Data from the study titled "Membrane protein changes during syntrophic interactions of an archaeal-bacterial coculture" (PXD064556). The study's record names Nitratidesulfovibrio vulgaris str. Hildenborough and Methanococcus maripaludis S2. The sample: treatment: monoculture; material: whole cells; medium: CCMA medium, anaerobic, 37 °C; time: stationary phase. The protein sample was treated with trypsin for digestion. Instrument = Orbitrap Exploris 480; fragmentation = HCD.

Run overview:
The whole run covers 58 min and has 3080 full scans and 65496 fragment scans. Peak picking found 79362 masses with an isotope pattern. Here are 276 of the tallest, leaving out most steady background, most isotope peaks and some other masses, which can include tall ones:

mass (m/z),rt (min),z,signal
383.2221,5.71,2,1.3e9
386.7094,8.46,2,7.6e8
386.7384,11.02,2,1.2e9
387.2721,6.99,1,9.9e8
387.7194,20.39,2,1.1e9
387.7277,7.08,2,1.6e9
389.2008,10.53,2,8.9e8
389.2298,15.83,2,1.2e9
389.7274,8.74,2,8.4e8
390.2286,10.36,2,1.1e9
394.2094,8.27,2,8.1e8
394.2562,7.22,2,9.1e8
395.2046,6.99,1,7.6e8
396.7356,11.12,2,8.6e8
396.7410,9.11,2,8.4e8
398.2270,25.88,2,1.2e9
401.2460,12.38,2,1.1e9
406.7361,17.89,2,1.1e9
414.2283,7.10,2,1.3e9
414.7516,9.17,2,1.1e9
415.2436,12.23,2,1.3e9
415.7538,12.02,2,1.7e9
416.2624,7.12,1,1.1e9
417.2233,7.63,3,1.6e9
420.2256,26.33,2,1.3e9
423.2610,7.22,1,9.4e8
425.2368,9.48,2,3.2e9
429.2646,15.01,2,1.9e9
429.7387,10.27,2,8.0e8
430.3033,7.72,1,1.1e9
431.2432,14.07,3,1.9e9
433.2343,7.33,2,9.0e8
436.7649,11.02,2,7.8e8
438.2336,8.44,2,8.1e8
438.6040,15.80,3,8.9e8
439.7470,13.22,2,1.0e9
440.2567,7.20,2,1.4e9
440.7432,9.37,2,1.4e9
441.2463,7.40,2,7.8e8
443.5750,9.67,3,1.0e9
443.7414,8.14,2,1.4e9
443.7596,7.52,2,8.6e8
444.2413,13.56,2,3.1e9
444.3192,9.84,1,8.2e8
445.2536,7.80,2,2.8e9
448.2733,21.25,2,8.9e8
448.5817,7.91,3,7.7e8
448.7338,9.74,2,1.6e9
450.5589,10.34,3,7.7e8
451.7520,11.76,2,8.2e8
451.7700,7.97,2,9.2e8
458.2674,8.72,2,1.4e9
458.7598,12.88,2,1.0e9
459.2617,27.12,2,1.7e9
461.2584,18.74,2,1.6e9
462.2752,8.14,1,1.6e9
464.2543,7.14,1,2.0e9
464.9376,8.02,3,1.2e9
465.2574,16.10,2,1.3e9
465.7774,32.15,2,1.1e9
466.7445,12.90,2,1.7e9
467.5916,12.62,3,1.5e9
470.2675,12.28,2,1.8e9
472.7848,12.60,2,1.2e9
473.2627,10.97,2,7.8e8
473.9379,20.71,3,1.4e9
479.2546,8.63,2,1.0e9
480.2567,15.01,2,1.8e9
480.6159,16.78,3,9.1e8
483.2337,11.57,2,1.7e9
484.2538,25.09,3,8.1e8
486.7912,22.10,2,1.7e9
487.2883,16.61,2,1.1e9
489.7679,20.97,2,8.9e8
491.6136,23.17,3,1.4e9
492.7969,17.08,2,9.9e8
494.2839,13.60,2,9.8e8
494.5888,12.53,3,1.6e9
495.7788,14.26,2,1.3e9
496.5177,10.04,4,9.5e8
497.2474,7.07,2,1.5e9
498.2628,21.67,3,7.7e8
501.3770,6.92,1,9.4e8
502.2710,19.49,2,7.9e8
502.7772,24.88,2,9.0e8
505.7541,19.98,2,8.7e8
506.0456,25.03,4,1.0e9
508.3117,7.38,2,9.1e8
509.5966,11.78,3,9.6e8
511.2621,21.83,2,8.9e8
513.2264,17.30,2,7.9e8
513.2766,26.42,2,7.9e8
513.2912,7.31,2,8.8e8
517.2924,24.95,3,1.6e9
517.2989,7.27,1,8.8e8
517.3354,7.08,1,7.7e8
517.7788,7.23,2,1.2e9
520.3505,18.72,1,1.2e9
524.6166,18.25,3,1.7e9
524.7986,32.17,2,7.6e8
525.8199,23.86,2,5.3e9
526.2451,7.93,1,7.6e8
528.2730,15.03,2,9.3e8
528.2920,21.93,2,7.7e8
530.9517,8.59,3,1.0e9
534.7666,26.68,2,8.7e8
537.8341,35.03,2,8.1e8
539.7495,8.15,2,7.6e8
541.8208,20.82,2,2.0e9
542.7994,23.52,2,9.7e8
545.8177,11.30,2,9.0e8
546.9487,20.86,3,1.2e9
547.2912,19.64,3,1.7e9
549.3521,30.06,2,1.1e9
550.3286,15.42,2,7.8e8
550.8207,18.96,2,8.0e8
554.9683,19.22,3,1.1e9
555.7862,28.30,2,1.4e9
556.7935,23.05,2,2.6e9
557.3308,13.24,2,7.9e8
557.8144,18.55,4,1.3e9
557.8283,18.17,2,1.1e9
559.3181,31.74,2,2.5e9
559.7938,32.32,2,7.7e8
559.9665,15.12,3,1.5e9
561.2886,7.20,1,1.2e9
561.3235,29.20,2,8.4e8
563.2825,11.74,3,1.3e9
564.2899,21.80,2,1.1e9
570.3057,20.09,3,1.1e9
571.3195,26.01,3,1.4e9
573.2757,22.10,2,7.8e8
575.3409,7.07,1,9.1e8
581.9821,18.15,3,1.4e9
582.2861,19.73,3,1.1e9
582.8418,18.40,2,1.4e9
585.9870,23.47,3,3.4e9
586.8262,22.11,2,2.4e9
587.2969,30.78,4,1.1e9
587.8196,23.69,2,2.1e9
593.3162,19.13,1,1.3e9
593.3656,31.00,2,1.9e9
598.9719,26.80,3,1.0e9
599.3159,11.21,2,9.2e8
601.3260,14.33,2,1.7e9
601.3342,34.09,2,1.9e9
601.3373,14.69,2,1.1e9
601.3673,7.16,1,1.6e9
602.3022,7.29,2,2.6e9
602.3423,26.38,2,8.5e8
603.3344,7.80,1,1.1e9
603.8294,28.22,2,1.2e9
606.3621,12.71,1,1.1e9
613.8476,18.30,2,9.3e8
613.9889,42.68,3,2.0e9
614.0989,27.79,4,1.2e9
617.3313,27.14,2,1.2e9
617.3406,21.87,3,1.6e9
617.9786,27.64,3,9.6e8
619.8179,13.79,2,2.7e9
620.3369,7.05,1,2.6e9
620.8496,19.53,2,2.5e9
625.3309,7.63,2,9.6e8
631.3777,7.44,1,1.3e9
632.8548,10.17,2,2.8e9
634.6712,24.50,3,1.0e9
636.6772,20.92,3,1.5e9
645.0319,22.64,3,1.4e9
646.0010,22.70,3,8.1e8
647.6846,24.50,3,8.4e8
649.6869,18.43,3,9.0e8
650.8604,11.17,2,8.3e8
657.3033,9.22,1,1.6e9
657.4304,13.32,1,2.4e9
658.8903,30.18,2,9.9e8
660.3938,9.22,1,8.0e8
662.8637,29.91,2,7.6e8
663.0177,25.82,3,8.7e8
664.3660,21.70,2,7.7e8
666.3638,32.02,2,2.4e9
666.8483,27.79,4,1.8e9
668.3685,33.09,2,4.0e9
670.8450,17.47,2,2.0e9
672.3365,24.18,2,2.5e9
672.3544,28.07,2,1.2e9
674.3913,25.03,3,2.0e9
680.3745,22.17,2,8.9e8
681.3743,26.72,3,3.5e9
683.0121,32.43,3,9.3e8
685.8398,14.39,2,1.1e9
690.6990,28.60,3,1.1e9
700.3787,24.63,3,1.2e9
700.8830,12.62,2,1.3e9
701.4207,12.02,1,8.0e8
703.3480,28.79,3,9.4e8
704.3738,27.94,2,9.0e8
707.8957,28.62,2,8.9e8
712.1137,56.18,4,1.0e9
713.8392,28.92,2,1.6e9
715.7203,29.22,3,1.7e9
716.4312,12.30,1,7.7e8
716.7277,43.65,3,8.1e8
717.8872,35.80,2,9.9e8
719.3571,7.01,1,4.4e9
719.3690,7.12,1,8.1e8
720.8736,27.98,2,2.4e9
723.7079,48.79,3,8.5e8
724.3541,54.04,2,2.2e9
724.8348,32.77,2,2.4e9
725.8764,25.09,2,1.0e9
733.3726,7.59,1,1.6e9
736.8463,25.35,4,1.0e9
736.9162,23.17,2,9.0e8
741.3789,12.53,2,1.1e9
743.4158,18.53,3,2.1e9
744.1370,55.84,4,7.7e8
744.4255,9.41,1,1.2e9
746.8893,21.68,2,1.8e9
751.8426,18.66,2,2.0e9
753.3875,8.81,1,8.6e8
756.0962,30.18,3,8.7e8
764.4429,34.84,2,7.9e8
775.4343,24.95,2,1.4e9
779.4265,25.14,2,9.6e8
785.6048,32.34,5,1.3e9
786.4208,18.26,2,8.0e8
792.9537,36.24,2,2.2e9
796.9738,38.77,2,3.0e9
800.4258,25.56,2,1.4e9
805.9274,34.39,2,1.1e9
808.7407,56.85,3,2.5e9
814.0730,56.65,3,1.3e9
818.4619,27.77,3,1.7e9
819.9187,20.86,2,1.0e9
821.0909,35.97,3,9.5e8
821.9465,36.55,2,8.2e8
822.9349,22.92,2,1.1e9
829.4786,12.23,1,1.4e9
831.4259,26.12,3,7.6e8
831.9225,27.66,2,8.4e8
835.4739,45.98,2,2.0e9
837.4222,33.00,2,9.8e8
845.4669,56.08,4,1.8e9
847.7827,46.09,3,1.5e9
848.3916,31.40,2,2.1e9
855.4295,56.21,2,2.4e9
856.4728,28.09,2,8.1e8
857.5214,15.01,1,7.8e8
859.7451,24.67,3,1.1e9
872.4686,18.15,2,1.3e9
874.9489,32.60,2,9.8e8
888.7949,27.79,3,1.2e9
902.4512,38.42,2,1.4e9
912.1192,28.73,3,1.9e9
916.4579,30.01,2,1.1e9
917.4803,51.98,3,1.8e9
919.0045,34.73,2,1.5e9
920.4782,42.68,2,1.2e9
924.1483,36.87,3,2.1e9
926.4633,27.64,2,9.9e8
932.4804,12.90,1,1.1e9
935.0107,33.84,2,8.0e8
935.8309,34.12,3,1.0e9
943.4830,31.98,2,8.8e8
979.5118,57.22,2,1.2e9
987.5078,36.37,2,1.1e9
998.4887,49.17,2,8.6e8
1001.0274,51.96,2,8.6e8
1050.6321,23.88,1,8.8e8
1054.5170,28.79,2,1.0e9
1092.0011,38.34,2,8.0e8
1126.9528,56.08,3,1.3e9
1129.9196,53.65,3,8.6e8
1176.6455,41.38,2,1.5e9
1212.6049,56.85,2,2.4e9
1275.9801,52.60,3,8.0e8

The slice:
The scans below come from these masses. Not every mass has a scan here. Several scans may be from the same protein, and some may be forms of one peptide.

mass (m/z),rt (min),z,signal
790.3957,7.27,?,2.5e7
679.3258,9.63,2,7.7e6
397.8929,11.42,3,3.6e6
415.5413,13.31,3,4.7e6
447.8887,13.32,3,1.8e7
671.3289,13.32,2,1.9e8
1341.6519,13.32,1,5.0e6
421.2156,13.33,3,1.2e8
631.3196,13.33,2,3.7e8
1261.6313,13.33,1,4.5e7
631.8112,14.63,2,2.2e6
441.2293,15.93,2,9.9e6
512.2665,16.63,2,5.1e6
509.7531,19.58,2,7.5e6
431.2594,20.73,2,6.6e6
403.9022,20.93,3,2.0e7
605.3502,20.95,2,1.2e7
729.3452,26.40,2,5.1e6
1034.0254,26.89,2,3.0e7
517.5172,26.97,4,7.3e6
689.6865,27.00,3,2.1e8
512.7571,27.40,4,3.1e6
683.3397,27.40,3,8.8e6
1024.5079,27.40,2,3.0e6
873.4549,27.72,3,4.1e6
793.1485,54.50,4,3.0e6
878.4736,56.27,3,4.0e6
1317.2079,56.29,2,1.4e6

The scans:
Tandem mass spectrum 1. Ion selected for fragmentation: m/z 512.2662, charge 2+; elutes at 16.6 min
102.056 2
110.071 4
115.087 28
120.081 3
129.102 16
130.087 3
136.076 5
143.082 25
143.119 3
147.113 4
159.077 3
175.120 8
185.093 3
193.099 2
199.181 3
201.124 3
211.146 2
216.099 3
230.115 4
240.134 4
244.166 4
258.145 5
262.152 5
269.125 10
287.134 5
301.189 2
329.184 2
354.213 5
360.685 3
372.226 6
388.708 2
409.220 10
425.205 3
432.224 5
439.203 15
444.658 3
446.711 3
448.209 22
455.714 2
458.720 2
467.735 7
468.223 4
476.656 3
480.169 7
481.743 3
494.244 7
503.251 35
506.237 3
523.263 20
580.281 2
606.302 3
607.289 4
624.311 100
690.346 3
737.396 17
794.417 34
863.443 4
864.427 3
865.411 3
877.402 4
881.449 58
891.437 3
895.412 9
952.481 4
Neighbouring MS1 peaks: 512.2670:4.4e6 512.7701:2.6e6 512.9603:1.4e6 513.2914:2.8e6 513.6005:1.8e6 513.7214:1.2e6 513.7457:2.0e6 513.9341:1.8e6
Peak annotations:
624.311  y(5)+
881.449  y(8)+
794.417  y(7)+
115.087  a(2)+
143.082  b(2)+
523.263  y(4)+
737.396  y(6)+
269.125  b(4)-H2O+
409.220  y(3)+
175.120  y(1)+
262.152  y(2)+
258.145  SGI internal
287.134  b(4)+
432.224  y(8)-H2O++
240.134  SGI-H2O internal
952.481  y(9)+
230.115  b(3)+
607.289  y(5)-NH3+
863.443  y(8)-H2O+
360.685  y(6)-NH3++
216.099  TN internal
159.077  AS internal
606.302  y(5)-H2O+
864.427  y(8)-NH3+
120.081  immonium F
506.237  y(4)-NH3+
329.184  ITN internal
388.708  y(7)-H2O++
Proposed sequence: AASGITNFSR - 0.99

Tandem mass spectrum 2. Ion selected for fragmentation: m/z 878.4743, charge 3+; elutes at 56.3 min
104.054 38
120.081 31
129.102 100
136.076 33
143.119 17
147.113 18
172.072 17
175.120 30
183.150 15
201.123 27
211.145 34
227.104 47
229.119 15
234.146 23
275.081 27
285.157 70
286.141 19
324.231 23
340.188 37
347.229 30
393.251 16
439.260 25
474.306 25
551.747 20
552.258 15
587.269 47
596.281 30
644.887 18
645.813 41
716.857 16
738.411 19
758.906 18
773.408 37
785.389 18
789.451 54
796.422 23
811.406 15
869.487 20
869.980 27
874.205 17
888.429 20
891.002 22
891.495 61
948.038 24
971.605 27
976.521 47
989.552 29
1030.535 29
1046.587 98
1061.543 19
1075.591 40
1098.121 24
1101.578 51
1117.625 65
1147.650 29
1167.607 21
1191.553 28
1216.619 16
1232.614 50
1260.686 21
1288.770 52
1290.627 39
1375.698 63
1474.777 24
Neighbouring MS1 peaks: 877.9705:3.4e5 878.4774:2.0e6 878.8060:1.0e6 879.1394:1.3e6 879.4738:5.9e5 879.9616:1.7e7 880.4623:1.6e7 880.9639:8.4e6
Peak annotations:
129.102  y(1)-H2O+
1046.587  y(11)+
1117.625  y(12)+
789.451  y(8)+
1290.627  b(12)+
104.054  immonium M
347.229  y(3)+
989.552  y(10)+
1191.553  b(11)+
234.146  y(2)+
888.429  b(8)+
147.113  y(1)+
Proposed sequence: MGISEEQIMTAVLIAGSLSNAAVLSK - 0.90

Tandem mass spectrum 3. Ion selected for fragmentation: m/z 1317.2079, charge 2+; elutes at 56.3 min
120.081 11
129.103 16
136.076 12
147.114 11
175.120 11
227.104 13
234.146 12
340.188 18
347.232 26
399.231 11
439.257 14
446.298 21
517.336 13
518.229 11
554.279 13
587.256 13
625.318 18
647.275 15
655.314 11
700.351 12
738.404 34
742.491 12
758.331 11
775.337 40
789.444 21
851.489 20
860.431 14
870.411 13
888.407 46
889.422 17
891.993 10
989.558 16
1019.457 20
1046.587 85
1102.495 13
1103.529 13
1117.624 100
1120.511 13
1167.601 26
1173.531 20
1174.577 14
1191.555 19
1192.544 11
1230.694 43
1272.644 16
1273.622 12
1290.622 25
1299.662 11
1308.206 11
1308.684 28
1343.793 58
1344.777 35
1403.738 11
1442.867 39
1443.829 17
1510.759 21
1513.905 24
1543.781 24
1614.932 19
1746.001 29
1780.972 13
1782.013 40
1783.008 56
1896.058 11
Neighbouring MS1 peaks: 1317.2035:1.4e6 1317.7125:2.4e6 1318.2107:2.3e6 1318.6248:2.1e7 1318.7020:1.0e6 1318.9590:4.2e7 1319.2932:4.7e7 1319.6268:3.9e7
The same neutral mass as scan 2, at another charge and at about the same time. The peaks in common include scan 2's b(12)+, y(1)+, y(2)+, y(3)+, y(8)+, y(10)+, y(11)+ and y(12)+.
Peak annotations:
1117.624  y(12)+
1046.587  y(11)+
1343.793  y(14)+
888.407  b(8)+
1230.694  y(13)+
775.337  b(7)+
1442.867  y(15)+
1746.001  y(18)+
1308.684  precursor-NH3++
347.232  y(3)+
1290.622  b(12)+
1513.905  y(16)+
789.444  y(8)+
446.298  y(4)+
1173.531  b(11)-H2O+
1019.457  b(9)+
1614.932  y(17)+
1191.555  b(11)+
989.558  y(10)+
129.103  y(1)-H2O+
647.275  b(6)+
1120.511  b(10)+
870.411  b(8)-H2O+
517.336  y(5)+
1102.495  b(10)-H2O+
234.146  y(2)+
147.114  y(1)+
518.229  b(5)+
1308.206  precursor-H2O++
Proposed sequence: MGISEEQIMTAVLIAGSLSNAAVLSK - 0.99

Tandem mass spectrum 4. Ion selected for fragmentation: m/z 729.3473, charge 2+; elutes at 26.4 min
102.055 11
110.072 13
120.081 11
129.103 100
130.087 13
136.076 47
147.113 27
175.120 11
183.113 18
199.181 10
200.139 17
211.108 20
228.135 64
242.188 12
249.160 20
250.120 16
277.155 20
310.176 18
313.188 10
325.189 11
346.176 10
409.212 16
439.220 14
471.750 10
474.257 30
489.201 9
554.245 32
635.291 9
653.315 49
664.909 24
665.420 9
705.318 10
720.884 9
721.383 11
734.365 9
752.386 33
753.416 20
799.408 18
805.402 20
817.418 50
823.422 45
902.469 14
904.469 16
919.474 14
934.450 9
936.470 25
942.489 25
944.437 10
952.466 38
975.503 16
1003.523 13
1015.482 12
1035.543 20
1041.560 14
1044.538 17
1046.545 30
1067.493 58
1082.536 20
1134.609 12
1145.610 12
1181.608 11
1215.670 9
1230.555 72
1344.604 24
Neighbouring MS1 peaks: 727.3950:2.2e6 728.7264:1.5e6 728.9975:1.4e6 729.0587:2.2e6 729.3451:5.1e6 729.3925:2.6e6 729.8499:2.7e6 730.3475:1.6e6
Peak annotations:
129.103  y(1)-H2O+
1230.555  y(10)+
228.135  b(2)+
1067.493  y(9)+
653.315  y(5)+
136.076  immonium Y
823.422  y(7)+
952.466  y(8)+
752.386  y(6)+
554.245  y(4)+
147.113  y(1)+
1344.604  y(11)+
211.108  b(2)-NH3+
310.176  y(2)+
200.139  a(2)+
439.220  y(3)+
130.087  y(1)-NH3+
102.055  immonium E
934.450  y(8)-H2O+
489.201  b(4)-NH3+
Proposed sequence: INYDEAVVDEYK - 0.99

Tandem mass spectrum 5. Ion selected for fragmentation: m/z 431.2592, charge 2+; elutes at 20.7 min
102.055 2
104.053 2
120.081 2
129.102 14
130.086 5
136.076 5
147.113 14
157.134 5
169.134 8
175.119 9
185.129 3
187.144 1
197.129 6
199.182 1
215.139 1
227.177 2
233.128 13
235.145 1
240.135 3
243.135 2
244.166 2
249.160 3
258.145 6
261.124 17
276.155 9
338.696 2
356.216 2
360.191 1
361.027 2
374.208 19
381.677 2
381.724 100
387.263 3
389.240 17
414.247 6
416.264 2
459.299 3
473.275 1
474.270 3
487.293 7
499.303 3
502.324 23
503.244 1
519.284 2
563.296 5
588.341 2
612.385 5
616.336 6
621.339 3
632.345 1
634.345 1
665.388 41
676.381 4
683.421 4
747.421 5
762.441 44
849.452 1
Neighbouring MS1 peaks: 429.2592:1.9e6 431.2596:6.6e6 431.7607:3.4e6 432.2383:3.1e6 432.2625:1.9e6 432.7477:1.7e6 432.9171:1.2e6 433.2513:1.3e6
Peak annotations:
381.724  y(6)++
762.441  y(6)+
665.388  y(5)+
502.324  y(4)+
374.208  PYI internal
261.124  PY internal
389.240  y(3)+
147.113  y(1)+
129.102  y(1)-H2O+
233.128  PY-CO internal
276.155  y(2)+
169.134  a(2)+
487.293  PYII internal
616.336  PYIIE internal
258.145  y(2)-H2O+
197.129  b(2)+
130.086  y(1)-NH3+
136.076  immonium Y
519.284  YIIE internal
243.135  IE internal
227.177  II internal
102.055  immonium E
356.216  IIE internal
473.275  b(4)+
215.139  IE-CO internal
199.182  II-CO internal
360.191  b(3)+
Proposed sequence: VPYIIEK - 0.99

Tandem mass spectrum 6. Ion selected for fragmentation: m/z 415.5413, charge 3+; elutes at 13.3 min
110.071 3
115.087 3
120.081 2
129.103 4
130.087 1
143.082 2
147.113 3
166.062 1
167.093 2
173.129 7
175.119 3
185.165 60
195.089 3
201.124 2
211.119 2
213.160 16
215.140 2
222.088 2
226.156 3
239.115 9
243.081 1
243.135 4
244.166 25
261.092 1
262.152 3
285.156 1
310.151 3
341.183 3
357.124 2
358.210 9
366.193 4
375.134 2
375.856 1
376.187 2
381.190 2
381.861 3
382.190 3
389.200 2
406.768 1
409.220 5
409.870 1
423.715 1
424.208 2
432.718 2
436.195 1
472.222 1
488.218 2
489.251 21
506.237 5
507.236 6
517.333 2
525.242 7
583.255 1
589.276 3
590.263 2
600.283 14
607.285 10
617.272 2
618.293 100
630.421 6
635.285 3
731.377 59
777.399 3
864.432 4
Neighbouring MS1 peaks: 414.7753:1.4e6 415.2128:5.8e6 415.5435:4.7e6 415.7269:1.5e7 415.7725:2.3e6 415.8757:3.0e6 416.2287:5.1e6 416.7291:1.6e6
Compared with scan 1, this peptide measures about 221.08 Da heavier. Shared peaks include that scan's y(1)+, y(2)+ and y(3)+.
Peak annotations:
607.285  y(5)+
239.115  b(2)+
525.242  b(6)+
507.236  b(6)-H2O+
506.237  y(4)+
409.220  y(3)+
864.432  y(8)+
110.071  immonium H
175.119  y(1)+
262.152  y(2)+
310.151  b(3)+
589.276  y(5)-H2O+
777.399  y(7)+
389.200  y(7)++
120.081  immonium F
381.190  b(4)+
432.718  y(8)++
211.119  a(2)+
424.208  y(8)-NH3++
590.263  y(5)-NH3+
409.870  precursor-NH3+++
423.715  y(8)-H2O++
Proposed sequence: THAASGITN(-17.03)FSR - 0.75 / other - 0.25

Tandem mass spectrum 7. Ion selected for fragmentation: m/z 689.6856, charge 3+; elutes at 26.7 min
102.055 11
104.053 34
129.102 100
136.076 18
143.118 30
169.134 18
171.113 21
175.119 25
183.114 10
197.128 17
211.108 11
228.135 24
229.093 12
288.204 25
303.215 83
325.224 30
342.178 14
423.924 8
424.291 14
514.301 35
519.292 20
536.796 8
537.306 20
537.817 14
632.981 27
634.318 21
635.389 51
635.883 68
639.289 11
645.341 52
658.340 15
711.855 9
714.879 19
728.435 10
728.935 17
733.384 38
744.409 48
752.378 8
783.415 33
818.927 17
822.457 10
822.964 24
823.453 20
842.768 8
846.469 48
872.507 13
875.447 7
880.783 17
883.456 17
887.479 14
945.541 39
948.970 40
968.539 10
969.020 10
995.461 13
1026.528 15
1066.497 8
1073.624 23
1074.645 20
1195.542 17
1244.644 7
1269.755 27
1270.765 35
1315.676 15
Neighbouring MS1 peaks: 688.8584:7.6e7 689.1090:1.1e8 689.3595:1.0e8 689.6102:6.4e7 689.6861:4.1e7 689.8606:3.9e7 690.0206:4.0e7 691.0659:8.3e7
Peak annotations:
645.341  y(5)+
744.409  y(6)+
948.970  y(17)++
514.301  y(4)+
104.053  immonium M
783.415  y(14)++
143.118  a(2)+
632.981  y(17)+++
288.204  y(2)+
175.119  y(1)+
171.113  b(2)+
714.879  y(13)++
818.927  y(15)++
1195.542  b(12)+
883.456  y(16)++
658.340  y(12)++
1315.676  y(12)+
872.507  y(7)+
995.461  b(10)+
639.289  b(6)+
102.055  immonium E
711.855  b(14)++
536.796  y(9)++
752.378  b(7)+
1066.497  b(11)+
1244.644  y(11)+
Proposed sequence: AVMEAHLAGDAEKVMPEIR - 0.99
Probably mixed in: INNMTKDYEGMSVPVKVIVDTDKR/4 at m/z 688.86, with b(2)+ 228.135, y(2)+ 303.215, b(3)+ 342.178, y(4)+ 519.292, y(5)+ 634.318, y(6)+ 733.384, y(7)+ 846.469, y(8)+ 945.541, y(11)+ 1269.755

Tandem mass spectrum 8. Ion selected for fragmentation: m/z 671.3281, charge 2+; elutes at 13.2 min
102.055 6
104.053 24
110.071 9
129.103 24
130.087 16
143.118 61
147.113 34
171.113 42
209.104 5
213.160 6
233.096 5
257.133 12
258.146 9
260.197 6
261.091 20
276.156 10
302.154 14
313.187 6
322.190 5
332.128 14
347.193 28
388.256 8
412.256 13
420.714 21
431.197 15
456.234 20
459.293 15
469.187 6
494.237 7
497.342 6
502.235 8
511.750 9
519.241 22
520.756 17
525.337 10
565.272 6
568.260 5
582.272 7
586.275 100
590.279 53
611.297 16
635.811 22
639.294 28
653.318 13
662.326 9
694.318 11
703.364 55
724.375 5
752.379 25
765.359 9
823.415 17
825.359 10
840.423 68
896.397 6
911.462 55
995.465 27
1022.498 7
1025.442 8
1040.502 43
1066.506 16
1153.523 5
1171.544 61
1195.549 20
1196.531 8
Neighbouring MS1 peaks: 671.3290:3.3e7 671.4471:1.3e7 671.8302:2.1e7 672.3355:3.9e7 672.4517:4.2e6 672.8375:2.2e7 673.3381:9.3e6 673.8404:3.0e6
Relative to scan 7, the neutral mass is about 725.39 Da lighter. The peaks in common include scan 7's b(2)+, b(6)+, b(7)+, b(10)+, b(11)+ and b(12)+. Shifted by that mass, divided by the ion's charge: that scan's y(7)+ to 147.113 (y(1)+ here), y(11)+ to 519.241 (y(5)+ here), y(12)+ to 590.279 (y(6)+ here), y(14)++ to 420.714 (y(8)++ here), y(15)++ to 456.234 (y(9)++ here).
Peak annotations:
586.275  y(11)++
840.423  y(8)+
1171.544  y(11)+
143.118  a(2)+
703.364  y(7)+
911.462  y(9)+
590.279  y(6)+
1040.502  y(10)+
171.113  b(2)+
147.113  y(1)+
347.193  y(3)+
639.294  b(6)+
995.465  b(10)+
752.379  b(7)+
129.103  y(1)-H2O+
104.053  immonium M
635.811  y(12)++
519.241  y(5)+
420.714  y(8)++
261.091  ME internal
1195.549  b(12)+
456.234  y(9)++
520.756  y(10)++
823.415  b(8)+
1066.506  b(11)+
130.087  y(1)-NH3+
611.297  a(6)+
431.197  b(4)+
302.154  b(3)+
332.128  MEA internal
276.156  y(2)+
110.071  immonium H
258.146  y(2)-H2O+
511.750  y(10)-H2O++
662.326  precursor-H2O++
502.235  b(5)+
1022.498  y(10)-H2O+
469.187  MEAH internal
102.055  immonium E
1153.523  y(11)-H2O+
233.096  ME-CO internal
322.190  AHL internal
209.104  AH internal
Proposed sequence: AVMEAHLAGDAEK - 0.99

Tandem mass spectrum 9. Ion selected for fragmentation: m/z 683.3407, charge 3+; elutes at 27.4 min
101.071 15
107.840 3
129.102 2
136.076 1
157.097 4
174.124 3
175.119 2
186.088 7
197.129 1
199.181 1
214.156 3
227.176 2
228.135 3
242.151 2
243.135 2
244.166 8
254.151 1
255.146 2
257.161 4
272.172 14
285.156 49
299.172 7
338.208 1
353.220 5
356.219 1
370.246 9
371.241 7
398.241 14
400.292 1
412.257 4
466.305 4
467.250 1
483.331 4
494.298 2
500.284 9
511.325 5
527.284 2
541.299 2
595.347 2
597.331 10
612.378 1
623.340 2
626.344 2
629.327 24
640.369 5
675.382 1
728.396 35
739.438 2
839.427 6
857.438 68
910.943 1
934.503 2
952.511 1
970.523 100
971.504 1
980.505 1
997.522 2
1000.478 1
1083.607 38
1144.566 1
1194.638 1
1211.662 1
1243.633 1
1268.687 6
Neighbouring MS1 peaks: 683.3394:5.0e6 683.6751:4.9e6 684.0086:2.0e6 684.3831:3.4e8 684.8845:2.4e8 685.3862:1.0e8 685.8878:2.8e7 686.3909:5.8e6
Against scan 4, this peptide measures about 590.32 Da heavier. The peaks in common include that scan's b(2)+. Moved by the same mass: scan 4's y(4)+ to 1144.566 (y(9)+ here), y(5)+ to 1243.633 (y(10)+ here).
Peak annotations:
244.166  y(2)+
228.135  b(2)+
129.102  y(1)-H2O+
136.076  immonium Y
1144.566  y(9)+
1243.633  y(10)+
910.943  y(15)++
Proposed sequence: INYDEAVVDEYKHIDPK - 0.90

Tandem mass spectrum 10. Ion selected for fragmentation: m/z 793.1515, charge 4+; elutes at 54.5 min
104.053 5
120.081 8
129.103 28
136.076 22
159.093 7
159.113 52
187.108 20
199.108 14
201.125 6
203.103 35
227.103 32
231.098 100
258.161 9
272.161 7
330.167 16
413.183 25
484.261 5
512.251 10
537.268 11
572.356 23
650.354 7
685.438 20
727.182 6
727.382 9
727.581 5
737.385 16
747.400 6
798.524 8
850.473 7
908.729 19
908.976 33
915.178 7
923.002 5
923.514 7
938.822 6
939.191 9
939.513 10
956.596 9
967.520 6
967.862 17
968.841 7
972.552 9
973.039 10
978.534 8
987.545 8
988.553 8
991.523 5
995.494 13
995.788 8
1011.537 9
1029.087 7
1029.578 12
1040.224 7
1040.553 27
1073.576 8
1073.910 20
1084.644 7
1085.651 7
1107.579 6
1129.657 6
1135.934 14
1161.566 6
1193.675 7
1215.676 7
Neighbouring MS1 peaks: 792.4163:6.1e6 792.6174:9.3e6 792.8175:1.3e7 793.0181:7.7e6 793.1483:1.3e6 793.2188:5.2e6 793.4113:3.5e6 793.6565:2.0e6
Peak annotations: no ion series assigned
Proposed sequence: no confident match

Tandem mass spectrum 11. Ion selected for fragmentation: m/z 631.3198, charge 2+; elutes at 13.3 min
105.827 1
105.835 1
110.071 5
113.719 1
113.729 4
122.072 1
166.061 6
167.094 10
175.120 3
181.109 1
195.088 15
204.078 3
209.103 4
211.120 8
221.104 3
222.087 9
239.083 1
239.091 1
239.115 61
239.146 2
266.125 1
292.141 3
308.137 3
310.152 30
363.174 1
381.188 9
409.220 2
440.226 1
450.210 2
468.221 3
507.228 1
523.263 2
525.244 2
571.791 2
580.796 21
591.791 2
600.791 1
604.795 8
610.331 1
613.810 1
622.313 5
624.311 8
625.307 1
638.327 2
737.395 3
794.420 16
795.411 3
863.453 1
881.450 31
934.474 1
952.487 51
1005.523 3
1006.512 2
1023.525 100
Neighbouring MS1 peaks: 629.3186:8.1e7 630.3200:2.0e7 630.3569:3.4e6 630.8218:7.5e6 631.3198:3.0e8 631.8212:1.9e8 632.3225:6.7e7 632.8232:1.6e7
Compared with scan 1, this peptide measures about 238.11 Da heavier. Shared peaks include scan 1's y(1)+, y(3)+, y(4)+, y(5)+, y(6)+, y(7)+, y(8)+ and y(9)+. Moved by the same mass: that scan's b(2)+ to 381.188 (b(4)+ here), b(3)+ to 468.221 (b(5)+ here), b(4)+ to 525.244 (b(6)+ here).
Peak annotations:
1023.525  y(10)+
239.115  b(2)+
952.487  y(9)+
881.450  y(8)+
310.152  b(3)+
580.796  y(11)++
794.420  y(7)+
381.188  b(4)+
211.120  a(2)+
624.311  y(5)+
622.313  precursor-H2O++
110.071  immonium H
209.103  HA internal
292.141  b(3)-H2O+
737.395  y(6)+
221.104  b(2)-H2O+
175.120  y(1)+
468.221  b(5)+
638.327  b(7)+
523.263  y(4)+
525.244  b(6)+
571.791  y(11)-H2O++
409.220  y(3)+
450.210  b(5)-H2O+
934.474  y(9)-H2O+
610.331  a(7)+
440.226  a(5)+
507.228  b(6)-H2O+
181.109  HA-CO internal
Proposed sequence: THAASGITNFSR - 0.99

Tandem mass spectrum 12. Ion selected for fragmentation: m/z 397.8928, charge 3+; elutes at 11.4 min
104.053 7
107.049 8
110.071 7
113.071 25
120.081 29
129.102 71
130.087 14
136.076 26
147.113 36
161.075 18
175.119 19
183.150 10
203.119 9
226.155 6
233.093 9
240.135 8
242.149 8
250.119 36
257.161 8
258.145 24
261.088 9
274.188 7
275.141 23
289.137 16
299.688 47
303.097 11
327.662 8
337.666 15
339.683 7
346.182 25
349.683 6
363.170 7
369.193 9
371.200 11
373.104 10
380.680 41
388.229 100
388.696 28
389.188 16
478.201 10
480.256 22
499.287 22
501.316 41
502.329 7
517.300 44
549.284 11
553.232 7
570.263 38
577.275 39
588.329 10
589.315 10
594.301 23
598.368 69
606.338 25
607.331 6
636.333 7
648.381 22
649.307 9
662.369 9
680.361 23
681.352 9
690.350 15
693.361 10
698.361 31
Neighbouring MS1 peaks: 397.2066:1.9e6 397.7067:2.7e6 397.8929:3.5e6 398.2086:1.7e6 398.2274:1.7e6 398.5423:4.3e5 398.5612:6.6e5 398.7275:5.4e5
Peak annotations:
388.229  y(3)+
598.368  y(5)+
299.688  y(5)++
501.316  y(4)+
577.275  b(5)-NH3+
346.182  b(6)++
594.301  b(5)+
480.256  b(4)+
175.119  y(1)+
289.137  b(5)-NH3++
337.666  b(6)-NH3++
371.200  y(3)-NH3+
257.161  y(2)-NH3+
274.188  y(2)+
110.071  immonium H
Proposed sequence: KHDVNPLNVR - 0.99

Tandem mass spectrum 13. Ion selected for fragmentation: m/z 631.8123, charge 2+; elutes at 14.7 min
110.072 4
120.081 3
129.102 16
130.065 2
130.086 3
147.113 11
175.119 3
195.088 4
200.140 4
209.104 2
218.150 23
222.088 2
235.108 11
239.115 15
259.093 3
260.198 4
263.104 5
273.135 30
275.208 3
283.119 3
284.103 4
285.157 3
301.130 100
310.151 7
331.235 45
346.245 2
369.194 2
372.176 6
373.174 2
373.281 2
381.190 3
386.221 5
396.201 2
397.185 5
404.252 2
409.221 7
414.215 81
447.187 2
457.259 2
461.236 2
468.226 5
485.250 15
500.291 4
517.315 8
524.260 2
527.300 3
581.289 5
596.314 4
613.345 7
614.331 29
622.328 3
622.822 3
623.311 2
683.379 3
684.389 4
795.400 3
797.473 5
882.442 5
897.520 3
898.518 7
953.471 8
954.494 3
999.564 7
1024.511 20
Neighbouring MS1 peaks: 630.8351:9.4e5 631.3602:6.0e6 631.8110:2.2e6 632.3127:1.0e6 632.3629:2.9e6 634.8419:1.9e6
Against scan 11, this peptide measures about 0.99 Da heavier. Shared peaks include that scan's b(2)+, b(3)+, b(4)+, b(5)+, y(1)+ and y(3)+. Shifted by that mass, divided by the ion's charge: that scan's y(7)+ to 795.400, y(8)+ to 882.442, y(9)+ to 953.471, y(10)+ to 1024.511, y(11)++ to 581.289.
Peak annotations:
1024.511  y(10)+
239.115  b(2)+
953.471  y(9)+
409.221  y(3)+
310.151  b(3)+
468.226  b(5)+
581.289  y(11)++
882.442  y(8)+
110.072  immonium H
120.081  immonium F
381.190  b(4)+
795.400  y(7)+
175.119  y(1)+
Proposed sequence: THAASGITN(+0.98)FSR - 0.85 / other - 0.15

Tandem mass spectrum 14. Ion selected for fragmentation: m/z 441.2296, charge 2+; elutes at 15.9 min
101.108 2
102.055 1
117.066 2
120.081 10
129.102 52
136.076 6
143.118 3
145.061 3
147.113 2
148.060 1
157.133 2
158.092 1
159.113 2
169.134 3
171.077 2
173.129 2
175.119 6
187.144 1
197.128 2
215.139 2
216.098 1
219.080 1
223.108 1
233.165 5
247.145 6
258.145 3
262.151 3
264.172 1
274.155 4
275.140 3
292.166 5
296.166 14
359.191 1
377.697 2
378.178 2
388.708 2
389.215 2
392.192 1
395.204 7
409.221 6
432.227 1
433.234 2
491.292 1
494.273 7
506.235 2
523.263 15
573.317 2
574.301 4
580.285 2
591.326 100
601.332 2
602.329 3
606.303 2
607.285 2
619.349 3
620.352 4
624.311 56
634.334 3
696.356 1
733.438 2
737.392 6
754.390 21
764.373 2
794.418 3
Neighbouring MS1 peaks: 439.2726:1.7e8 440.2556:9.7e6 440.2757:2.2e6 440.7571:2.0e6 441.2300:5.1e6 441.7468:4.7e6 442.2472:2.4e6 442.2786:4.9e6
Compared with scan 1, the neutral mass is about 142.07 Da lighter. The peaks in common include scan 1's y(1)+, y(2)+, y(3)+, y(4)+, y(5)+, y(6)+ and y(7)+. Shifted by that mass: scan 1's b(4)+ to 145.061 (b(2)+ here).
Peak annotations:
624.311  y(5)+
523.263  y(4)+
120.081  immonium F
175.119  y(1)+
409.221  y(3)+
737.392  y(6)+
794.418  y(7)+
262.151  y(2)+
258.145  b(3)+
145.061  b(2)+
117.066  a(2)+
506.235  y(4)-NH3+
607.285  y(5)-NH3+
606.303  y(5)-H2O+
388.708  y(7)-H2O++
359.191  b(4)+
392.192  y(3)-NH3+
158.092  y(1)-NH3+
432.227  precursor-H2O++
Proposed sequence: SGITNFSR - 0.99

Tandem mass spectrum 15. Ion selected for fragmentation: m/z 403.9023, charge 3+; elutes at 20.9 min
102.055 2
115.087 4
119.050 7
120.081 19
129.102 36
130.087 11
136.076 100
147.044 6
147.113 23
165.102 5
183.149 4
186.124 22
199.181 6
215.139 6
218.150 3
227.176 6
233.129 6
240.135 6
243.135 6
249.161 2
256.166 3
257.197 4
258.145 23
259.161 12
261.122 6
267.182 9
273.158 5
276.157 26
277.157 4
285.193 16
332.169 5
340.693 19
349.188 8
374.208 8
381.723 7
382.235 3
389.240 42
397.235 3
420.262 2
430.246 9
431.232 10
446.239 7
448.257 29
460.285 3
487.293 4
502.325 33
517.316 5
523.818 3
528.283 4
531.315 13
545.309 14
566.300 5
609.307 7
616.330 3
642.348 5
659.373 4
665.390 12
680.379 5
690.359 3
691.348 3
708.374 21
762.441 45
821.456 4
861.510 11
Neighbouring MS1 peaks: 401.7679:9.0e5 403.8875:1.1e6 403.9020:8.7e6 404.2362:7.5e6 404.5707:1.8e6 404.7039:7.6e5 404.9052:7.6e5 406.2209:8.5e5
Against scan 5, this peptide measures about 348.18 Da heavier. Shared peaks include scan 5's y(1)+, y(2)+, y(3)+, y(4)+, y(5)+, y(6)+ and y(6)++. Shifted by that mass: scan 5's b(2)+ to 545.309 (b(5)+ here), b(3)+ to 708.374 (b(6)+ here), b(4)+ to 821.456 (b(7)+ here).
Peak annotations:
136.076  immonium Y
762.441  y(6)+
389.240  y(3)+
129.102  y(1)-H2O+
502.325  y(4)+
448.257  b(4)+
276.157  y(2)+
147.113  y(1)+
258.145  y(2)-H2O+
186.124  GK internal
708.374  b(6)+
285.193  GKV internal
545.309  b(5)+
665.390  y(5)+
861.510  y(7)+
130.087  y(1)-NH3+
431.232  b(4)-NH3+
430.246  b(4)-H2O+
349.188  b(3)+
374.208  PYI internal
381.723  y(6)++
261.122  PY internal
199.181  II-CO internal
215.139  IE-CO internal
227.176  II internal
243.135  IE internal
233.129  PY-CO internal
680.379  a(6)+
517.316  a(5)+
273.158  b(5)++
821.456  b(7)+
277.157  YI internal
487.293  PYII internal
528.283  b(5)-NH3+
691.348  b(6)-NH3+
523.818  y(9)++
690.359  b(6)-H2O+
249.161  YI-CO internal
102.055  immonium E
420.262  a(4)+
Proposed sequence: YGKVPYIIEK - 0.99

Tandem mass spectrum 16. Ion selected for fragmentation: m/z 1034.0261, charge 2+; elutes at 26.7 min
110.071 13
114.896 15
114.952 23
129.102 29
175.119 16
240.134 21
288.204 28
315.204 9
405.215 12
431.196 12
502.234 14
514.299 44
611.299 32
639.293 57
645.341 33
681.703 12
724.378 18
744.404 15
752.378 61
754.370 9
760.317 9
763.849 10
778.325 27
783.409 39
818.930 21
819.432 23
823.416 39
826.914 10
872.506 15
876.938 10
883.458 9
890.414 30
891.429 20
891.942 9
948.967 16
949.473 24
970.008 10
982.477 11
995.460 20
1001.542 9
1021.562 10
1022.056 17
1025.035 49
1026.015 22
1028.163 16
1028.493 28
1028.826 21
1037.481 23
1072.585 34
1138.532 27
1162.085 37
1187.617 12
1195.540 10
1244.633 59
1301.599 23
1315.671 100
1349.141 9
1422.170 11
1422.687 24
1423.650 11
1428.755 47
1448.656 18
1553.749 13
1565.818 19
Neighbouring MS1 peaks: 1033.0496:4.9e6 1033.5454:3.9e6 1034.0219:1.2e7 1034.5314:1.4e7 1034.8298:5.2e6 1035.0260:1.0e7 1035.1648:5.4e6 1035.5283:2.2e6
Same neutral mass as scan 7, at another charge and at about the same time. The peaks in common include that scan's y(6)+, y(7)+, y(11)+, y(12)+, y(14)++, y(15)++, y(16)++ and y(17)++.
Peak annotations:
1315.671  y(12)+
752.378  b(7)+
1244.633  y(11)+
639.293  b(6)+
1428.755  y(13)+
514.299  y(4)+
823.416  b(8)+
783.409  y(14)++
1072.585  y(9)+
645.341  y(5)+
611.299  a(6)+
288.204  y(2)+
949.473  y(17)++ 13C
819.432  y(15)++ 13C
818.930  y(15)++
995.460  b(10)+
1565.818  y(14)+
724.378  a(7)+
948.967  y(17)++
175.119  y(1)+
872.506  y(7)+
744.404  y(6)+
502.234  b(5)+
1553.749  b(15)+
110.071  immonium H
1187.617  y(10)+
431.196  b(4)+
1195.540  b(12)+
883.458  y(16)++
1001.542  y(8)+
Proposed sequence: AVMEAHLAGDAEKVMPEIR - 0.99

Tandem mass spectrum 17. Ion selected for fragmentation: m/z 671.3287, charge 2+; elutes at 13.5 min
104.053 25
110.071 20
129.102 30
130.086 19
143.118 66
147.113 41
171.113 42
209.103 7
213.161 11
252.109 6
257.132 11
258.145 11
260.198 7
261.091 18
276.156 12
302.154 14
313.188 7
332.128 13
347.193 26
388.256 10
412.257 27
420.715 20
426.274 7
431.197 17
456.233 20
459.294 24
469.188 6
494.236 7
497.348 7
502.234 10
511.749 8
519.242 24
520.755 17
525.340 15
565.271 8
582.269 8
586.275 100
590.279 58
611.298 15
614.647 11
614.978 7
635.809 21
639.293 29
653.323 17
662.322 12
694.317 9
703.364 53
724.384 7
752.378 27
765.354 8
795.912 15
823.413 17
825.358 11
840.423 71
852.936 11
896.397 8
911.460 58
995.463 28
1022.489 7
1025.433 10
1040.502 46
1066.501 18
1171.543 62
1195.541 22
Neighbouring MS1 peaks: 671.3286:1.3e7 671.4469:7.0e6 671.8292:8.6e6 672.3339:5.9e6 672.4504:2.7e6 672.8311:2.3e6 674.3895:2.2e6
Same precursor as scan 8 and at about the same time. The peaks in common include that scan's y(8)++, y(9)+, y(9)++, y(10)+, y(10)++, y(11)+, y(11)++ and y(12)++.
Peak annotations:
586.275  y(11)++
840.423  y(8)+
143.118  a(2)+
1171.543  y(11)+
911.460  y(9)+
590.279  y(6)+
703.364  y(7)+
1040.502  y(10)+
171.113  b(2)+
147.113  y(1)+
129.102  y(1)-H2O+
639.293  b(6)+
995.463  b(10)+
752.378  b(7)+
347.193  y(3)+
104.053  immonium M
519.242  y(5)+
1195.541  b(12)+
635.809  y(12)++
420.715  y(8)++
456.233  y(9)++
110.071  immonium H
130.086  y(1)-NH3+
261.091  ME internal
1066.501  b(11)+
431.197  b(4)+
823.413  b(8)+
520.755  y(10)++
611.298  a(6)+
302.154  b(3)+
332.128  MEA internal
276.156  y(2)+
662.322  precursor-H2O++
258.145  y(2)-H2O+
502.234  b(5)+
511.749  y(10)-H2O++
724.384  a(7)+
1022.489  y(10)-H2O+
209.103  AH internal
469.188  MEAH internal
Proposed sequence: AVMEAHLAGDAEK - 0.99

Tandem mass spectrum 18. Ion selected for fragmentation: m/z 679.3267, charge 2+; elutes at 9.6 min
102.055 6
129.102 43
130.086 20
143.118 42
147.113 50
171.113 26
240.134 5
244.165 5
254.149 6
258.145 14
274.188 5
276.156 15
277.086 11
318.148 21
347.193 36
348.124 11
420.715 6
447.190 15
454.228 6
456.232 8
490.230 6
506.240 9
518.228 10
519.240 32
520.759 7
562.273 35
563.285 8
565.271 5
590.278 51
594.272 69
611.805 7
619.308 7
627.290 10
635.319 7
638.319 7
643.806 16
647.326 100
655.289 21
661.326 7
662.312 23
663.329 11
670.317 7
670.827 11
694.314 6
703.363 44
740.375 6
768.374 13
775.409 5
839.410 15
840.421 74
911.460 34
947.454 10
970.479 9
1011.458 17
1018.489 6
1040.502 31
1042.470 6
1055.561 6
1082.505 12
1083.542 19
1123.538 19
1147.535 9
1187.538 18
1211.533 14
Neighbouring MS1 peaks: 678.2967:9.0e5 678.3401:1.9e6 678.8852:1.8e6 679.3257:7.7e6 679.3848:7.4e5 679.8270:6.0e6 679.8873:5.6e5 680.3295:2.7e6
Against scan 17, this peptide measures about 16.00 Da heavier. The peaks in common include that scan's y(6)+, y(7)+, y(8)+, y(8)++, y(9)+, y(9)++, y(10)+ and y(10)++. Shifted by that mass: scan 17's b(3)+ to 318.148, b(4)+ to 447.190, b(5)+ to 518.228, b(6)+ to 655.289, b(7)+ to 768.374.
Peak annotations:
647.326  precursor-CH4SO++
840.421  y(8)+
594.272  y(11)++
590.278  y(6)+
147.113  y(1)+
703.363  y(7)+
129.102  y(1)-H2O+
143.118  a(2)+
347.193  y(3)+
562.273  y(11)-CH4SO++
911.460  y(9)+
519.240  y(5)+
1040.502  y(10)+
171.113  b(2)+
318.148  b(3)+
655.289  b(6)+
130.086  y(1)-NH3+
1123.538  y(11)-CH4SO+
1187.538  y(11)+
1011.458  b(10)+
643.806  y(12)++
276.156  y(2)+
839.410  b(8)+
447.190  b(4)+
1211.533  b(12)+
258.145  y(2)-H2O+
768.374  b(7)+
277.086  M(+15.99)E internal
348.124  M(+15.99)EA internal
947.454  b(10)-CH4SO+
518.228  b(5)+
627.290  a(6)+
1147.535  b(12)-CH4SO+
456.232  y(9)++
520.759  y(10)++
670.317  precursor-H2O++
611.805  y(12)-CH4SO++
740.375  a(7)+
102.055  immonium E
454.228  b(5)-CH4SO+
490.230  a(5)+
420.715  y(8)++
254.149  b(3)-CH4SO+
775.409  b(8)-CH4SO+
Proposed sequence: AVM(+15.99)EAHLAGDAEK - 0.99

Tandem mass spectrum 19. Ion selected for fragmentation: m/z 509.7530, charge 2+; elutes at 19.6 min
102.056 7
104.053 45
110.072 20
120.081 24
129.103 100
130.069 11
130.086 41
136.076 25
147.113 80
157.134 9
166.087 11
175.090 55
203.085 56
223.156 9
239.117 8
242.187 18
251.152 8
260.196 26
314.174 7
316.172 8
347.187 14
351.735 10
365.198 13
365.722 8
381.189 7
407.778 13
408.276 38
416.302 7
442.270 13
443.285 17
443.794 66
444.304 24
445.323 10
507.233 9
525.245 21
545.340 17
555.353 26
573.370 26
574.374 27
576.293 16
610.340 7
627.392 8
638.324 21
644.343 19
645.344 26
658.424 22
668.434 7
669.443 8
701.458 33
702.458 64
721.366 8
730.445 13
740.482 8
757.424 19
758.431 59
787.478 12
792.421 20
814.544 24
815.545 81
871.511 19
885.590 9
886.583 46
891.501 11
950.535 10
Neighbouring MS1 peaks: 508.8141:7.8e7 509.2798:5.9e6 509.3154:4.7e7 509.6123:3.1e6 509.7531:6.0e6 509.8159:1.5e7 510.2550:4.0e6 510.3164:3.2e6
Relative to scan 11, this peptide measures about 243.13 Da lighter. Recurring here: scan 11's b(2)+, b(4)+, b(6)+ and b(7)+. Shifted by that mass: that scan's y(3)+ to 166.087 (y(1)+ here).
Peak annotations:
120.081  immonium F
638.324  b(7)+
525.245  b(6)+
110.072  immonium H
166.087  y(1)+
507.233  b(6)-H2O+
239.117  b(2)+
721.366  b(8)-H2O+
381.189  b(4)+
Proposed sequence: THAASGITNF - 0.75 / other - 0.25

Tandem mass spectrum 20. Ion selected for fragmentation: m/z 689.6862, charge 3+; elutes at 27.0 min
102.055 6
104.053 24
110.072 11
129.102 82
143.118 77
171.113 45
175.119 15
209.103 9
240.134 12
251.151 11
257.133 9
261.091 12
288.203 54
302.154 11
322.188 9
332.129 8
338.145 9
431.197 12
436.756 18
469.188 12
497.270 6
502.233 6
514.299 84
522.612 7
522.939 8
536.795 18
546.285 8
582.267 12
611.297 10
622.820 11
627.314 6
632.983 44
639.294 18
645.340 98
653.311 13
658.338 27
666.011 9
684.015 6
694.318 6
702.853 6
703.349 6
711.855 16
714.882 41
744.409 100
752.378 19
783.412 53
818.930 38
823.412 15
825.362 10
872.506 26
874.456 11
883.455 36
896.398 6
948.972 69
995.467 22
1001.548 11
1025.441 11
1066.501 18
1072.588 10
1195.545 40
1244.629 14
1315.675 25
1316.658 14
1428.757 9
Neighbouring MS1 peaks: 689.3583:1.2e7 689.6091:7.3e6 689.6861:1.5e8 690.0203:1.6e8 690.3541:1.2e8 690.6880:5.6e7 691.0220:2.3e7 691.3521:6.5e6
The same neutral mass as scan 16, in a different charge state and at about the same time. Shared peaks include scan 16's y(9)+, y(11)+, y(12)+, y(13)+, y(14)++, y(15)++, y(16)++ and y(17)++.
Peak annotations:
744.409  y(6)+
645.340  y(5)+
514.299  y(4)+
143.118  a(2)+
948.972  y(17)++
288.203  y(2)+
783.412  y(14)++
171.113  b(2)+
632.983  y(17)+++
714.882  y(13)++
1195.545  b(12)+
818.930  y(15)++
883.455  y(16)++
658.338  y(12)++
872.506  y(7)+
1315.675  y(12)+
104.053  immonium M
995.467  b(10)+
752.378  b(7)+
1066.501  b(11)+
639.294  b(6)+
536.795  y(9)++
436.756  y(7)++
711.855  b(14)++
175.119  y(1)+
823.412  b(8)+
1244.629  y(11)+
431.197  b(4)+
261.091  ME internal
469.188  MEAH internal
622.820  y(11)++
251.151  HL internal
1001.548  y(8)+
110.072  immonium H
302.154  b(3)+
1072.588  y(9)+
611.297  a(6)+
1428.757  y(13)+
322.188  AHL internal
209.103  AH internal
338.145  EAH internal
666.011  y(18)+++
332.129  MEA internal
102.055  immonium E
703.349  b(14)-NH3++
497.270  y(4)-NH3+
684.015  precursor-NH3+++
502.233  b(5)+
702.853  b(14)-H2O++
Proposed sequence: AVMEAHLAGDAEKVMPEIR - 0.99

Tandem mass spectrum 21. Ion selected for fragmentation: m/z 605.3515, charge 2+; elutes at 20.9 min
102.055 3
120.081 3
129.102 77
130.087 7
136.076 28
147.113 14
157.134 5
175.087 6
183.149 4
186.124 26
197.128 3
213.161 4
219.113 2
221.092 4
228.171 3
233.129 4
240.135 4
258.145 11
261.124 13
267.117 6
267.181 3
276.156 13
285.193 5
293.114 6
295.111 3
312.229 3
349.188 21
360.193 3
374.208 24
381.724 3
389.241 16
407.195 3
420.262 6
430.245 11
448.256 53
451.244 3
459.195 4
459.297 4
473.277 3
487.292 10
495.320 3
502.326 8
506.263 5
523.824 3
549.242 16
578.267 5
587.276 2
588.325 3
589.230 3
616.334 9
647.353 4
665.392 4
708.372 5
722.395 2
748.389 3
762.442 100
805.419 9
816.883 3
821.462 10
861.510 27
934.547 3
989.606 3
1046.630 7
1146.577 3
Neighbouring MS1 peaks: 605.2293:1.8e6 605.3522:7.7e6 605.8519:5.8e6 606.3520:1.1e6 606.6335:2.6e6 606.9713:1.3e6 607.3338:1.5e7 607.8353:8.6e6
Same neutral mass as scan 15, at another charge and at about the same time. Recurring here: that scan's y(1)+, y(2)+, y(3)+, y(4)+, y(5)+, y(6)+, y(6)++ and y(7)+.
Peak annotations:
762.442  y(6)+
129.102  y(1)-H2O+
448.256  b(4)+
136.076  immonium Y
861.510  y(7)+
186.124  GK internal
374.208  PYI internal
349.188  b(3)+
389.241  y(3)+
147.113  y(1)+
276.156  y(2)+
261.124  PY internal
430.245  b(4)-H2O+
258.145  y(2)-H2O+
487.292  PYII internal
821.462  b(7)+
616.334  PYIIE internal
502.326  y(4)+
130.087  y(1)-NH3+
1046.630  y(9)+
420.262  a(4)+
285.193  GKV internal
708.372  b(6)+
233.129  PY-CO internal
665.392  y(5)+
221.092  b(2)+
934.547  b(8)+
473.277  VPYI internal
197.128  VP internal
360.193  VPY internal
381.724  y(6)++
989.606  y(8)+
102.055  immonium E
228.171  KV internal
Proposed sequence: YGKVPYIIEK - 0.99

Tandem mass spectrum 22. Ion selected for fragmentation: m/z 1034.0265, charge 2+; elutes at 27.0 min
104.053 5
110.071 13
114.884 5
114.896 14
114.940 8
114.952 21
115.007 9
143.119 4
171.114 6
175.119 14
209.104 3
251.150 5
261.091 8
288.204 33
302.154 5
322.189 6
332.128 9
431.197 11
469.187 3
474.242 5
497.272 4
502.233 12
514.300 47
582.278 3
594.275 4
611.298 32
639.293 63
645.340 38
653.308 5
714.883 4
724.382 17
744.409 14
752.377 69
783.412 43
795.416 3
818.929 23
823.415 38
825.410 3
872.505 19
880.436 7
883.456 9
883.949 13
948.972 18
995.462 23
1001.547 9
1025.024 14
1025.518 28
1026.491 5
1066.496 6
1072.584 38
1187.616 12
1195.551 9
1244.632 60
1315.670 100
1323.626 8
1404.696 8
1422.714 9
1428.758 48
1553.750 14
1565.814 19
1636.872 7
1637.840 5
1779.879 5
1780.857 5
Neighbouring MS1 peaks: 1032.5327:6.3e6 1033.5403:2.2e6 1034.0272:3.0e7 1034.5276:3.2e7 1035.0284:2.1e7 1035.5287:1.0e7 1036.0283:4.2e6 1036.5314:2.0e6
The same precursor as scan 16 and at about the same time. Recurring here: that scan's y(11)+, y(12)+, y(13)+, y(14)+, y(14)++, y(15)++, y(16)++ and y(17)++.
Peak annotations:
1315.670  y(12)+
752.377  b(7)+
639.293  b(6)+
1244.632  y(11)+
1428.758  y(13)+
514.300  y(4)+
783.412  y(14)++
1072.584  y(9)+
823.415  b(8)+
645.340  y(5)+
288.204  y(2)+
611.298  a(6)+
1025.518  precursor-NH3++
818.929  y(15)++
995.462  b(10)+
872.505  y(7)+
1565.814  y(14)+
948.972  y(17)++
724.382  a(7)+
744.409  y(6)+
175.119  y(1)+
1553.750  b(15)+
1025.024  precursor-H2O++
110.071  immonium H
1187.616  y(10)+
502.233  b(5)+
431.197  b(4)+
1422.714  b(14)+
1195.551  b(12)+
883.456  y(16)++
1001.547  y(8)+
332.128  MEA internal
1404.696  b(14)-H2O+
261.091  ME internal
880.436  b(9)+
322.189  AHL internal
1066.496  b(11)+
171.114  b(2)+
104.053  immonium M
251.150  HL internal
302.154  b(3)+
474.242  a(5)+
497.272  y(4)-NH3+
143.119  a(2)+
714.883  y(13)++
209.104  AH internal
469.187  MEAH internal
795.416  a(8)+
Proposed sequence: AVMEAHLAGDAEKVMPEIR - 0.99

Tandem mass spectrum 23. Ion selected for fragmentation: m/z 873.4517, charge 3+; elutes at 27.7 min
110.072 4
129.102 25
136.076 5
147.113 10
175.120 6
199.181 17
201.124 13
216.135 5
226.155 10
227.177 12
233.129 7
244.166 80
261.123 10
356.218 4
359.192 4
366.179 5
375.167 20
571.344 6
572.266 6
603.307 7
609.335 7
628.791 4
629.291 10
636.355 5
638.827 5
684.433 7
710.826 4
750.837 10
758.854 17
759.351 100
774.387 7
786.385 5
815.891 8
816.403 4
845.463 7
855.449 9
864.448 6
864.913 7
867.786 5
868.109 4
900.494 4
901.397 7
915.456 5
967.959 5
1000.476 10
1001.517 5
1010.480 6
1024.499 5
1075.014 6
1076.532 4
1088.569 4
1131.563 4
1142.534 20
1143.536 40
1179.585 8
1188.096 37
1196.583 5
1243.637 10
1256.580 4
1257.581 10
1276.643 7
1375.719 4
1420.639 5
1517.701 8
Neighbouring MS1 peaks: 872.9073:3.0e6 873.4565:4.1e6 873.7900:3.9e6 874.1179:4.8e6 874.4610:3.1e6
Peak annotations:
244.166  y(2)+
1188.096  b(20)++
129.102  y(1)-H2O+
199.181  a(2)+
227.177  b(2)+
147.113  y(1)+
226.155  y(2)-H2O+
1243.637  y(10)+
1179.585  b(20)-NH3++
609.335  y(5)+
1276.643  b(11)+
603.307  b(10)++
684.433  b(6)+
571.344  b(5)+
366.179  HID internal
1024.499  y(17)++
967.959  y(16)++
638.827  b(11)++
136.076  immonium Y
1196.583  y(20)++
867.786  precursor-NH3+++
359.192  y(3)+
1375.719  b(12)+
356.218  b(3)+
110.072  immonium H
900.494  y(7)+
Proposed sequence: LLESKINYDEAVVDEYKHIDPK - 0.99

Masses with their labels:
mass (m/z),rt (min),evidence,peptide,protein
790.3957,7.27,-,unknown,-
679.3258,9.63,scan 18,AVM(+15.99)EAHLAGDAEK,hmd
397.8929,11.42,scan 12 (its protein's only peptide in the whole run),KHDVNPLNVR,coaD (rests on one peptide)
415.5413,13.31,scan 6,THAASGITN(-17.03)FSR (uncertain),"hmd, if the peptide is right"
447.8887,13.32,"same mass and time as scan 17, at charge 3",AVMEAHLAGDAEK,hmd
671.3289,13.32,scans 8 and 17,AVMEAHLAGDAEK,hmd
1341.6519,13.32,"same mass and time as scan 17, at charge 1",AVMEAHLAGDAEK,hmd
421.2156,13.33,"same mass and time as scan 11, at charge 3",THAASGITNFSR,hmd
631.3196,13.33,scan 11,THAASGITNFSR,hmd
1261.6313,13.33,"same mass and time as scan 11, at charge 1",THAASGITNFSR,hmd
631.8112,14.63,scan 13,THAASGITN(+0.98)FSR,hmd
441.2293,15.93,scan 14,SGITNFSR,hmd
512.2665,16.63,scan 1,AASGITNFSR,hmd
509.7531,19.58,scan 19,THAASGITNF (uncertain),"hmd, if the peptide is right"
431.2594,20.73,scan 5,VPYIIEK,cmd
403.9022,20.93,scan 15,YGKVPYIIEK,cmd
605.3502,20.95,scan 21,YGKVPYIIEK,cmd
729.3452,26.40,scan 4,INYDEAVVDEYK,cmd
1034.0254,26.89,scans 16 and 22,AVMEAHLAGDAEKVMPEIR,hmd
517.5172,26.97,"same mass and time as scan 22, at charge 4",AVMEAHLAGDAEKVMPEIR,hmd
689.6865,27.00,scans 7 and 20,AVMEAHLAGDAEKVMPEIR,hmd
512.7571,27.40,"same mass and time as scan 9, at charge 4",INYDEAVVDEYKHIDPK,cmd
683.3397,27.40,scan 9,INYDEAVVDEYKHIDPK,cmd
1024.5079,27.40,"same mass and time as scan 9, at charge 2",INYDEAVVDEYKHIDPK,cmd
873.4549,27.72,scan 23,LLESKINYDEAVVDEYKHIDPK,cmd
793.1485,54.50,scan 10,unknown,-
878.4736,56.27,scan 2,MGISEEQIMTAVLIAGSLSNAAVLSK,cmd
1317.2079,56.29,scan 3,MGISEEQIMTAVLIAGSLSNAAVLSK,cmd

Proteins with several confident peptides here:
- Scans 1, 7, 8, 11, 13, 14, 16, 17, 18, 20 and 22: 5 peptides of 5,10-methenyltetrahydromethanopterin hydrogenase (hmd, Q6M0Z1). These scans cover residues 13-24 and 83-101 of its 354 residues. Scans 6 and 19 may belong here too.
- Scans 2, 3, 4, 5, 9, 15, 21 and 23: 6 peptides of Carboxymuconolactone decarboxylase:Alkylhydroperoxidase AhpD core domain (cmd, Q6LZR3). These scans cover residues 23-32, 39-60 and 89-114 of its 144 residues.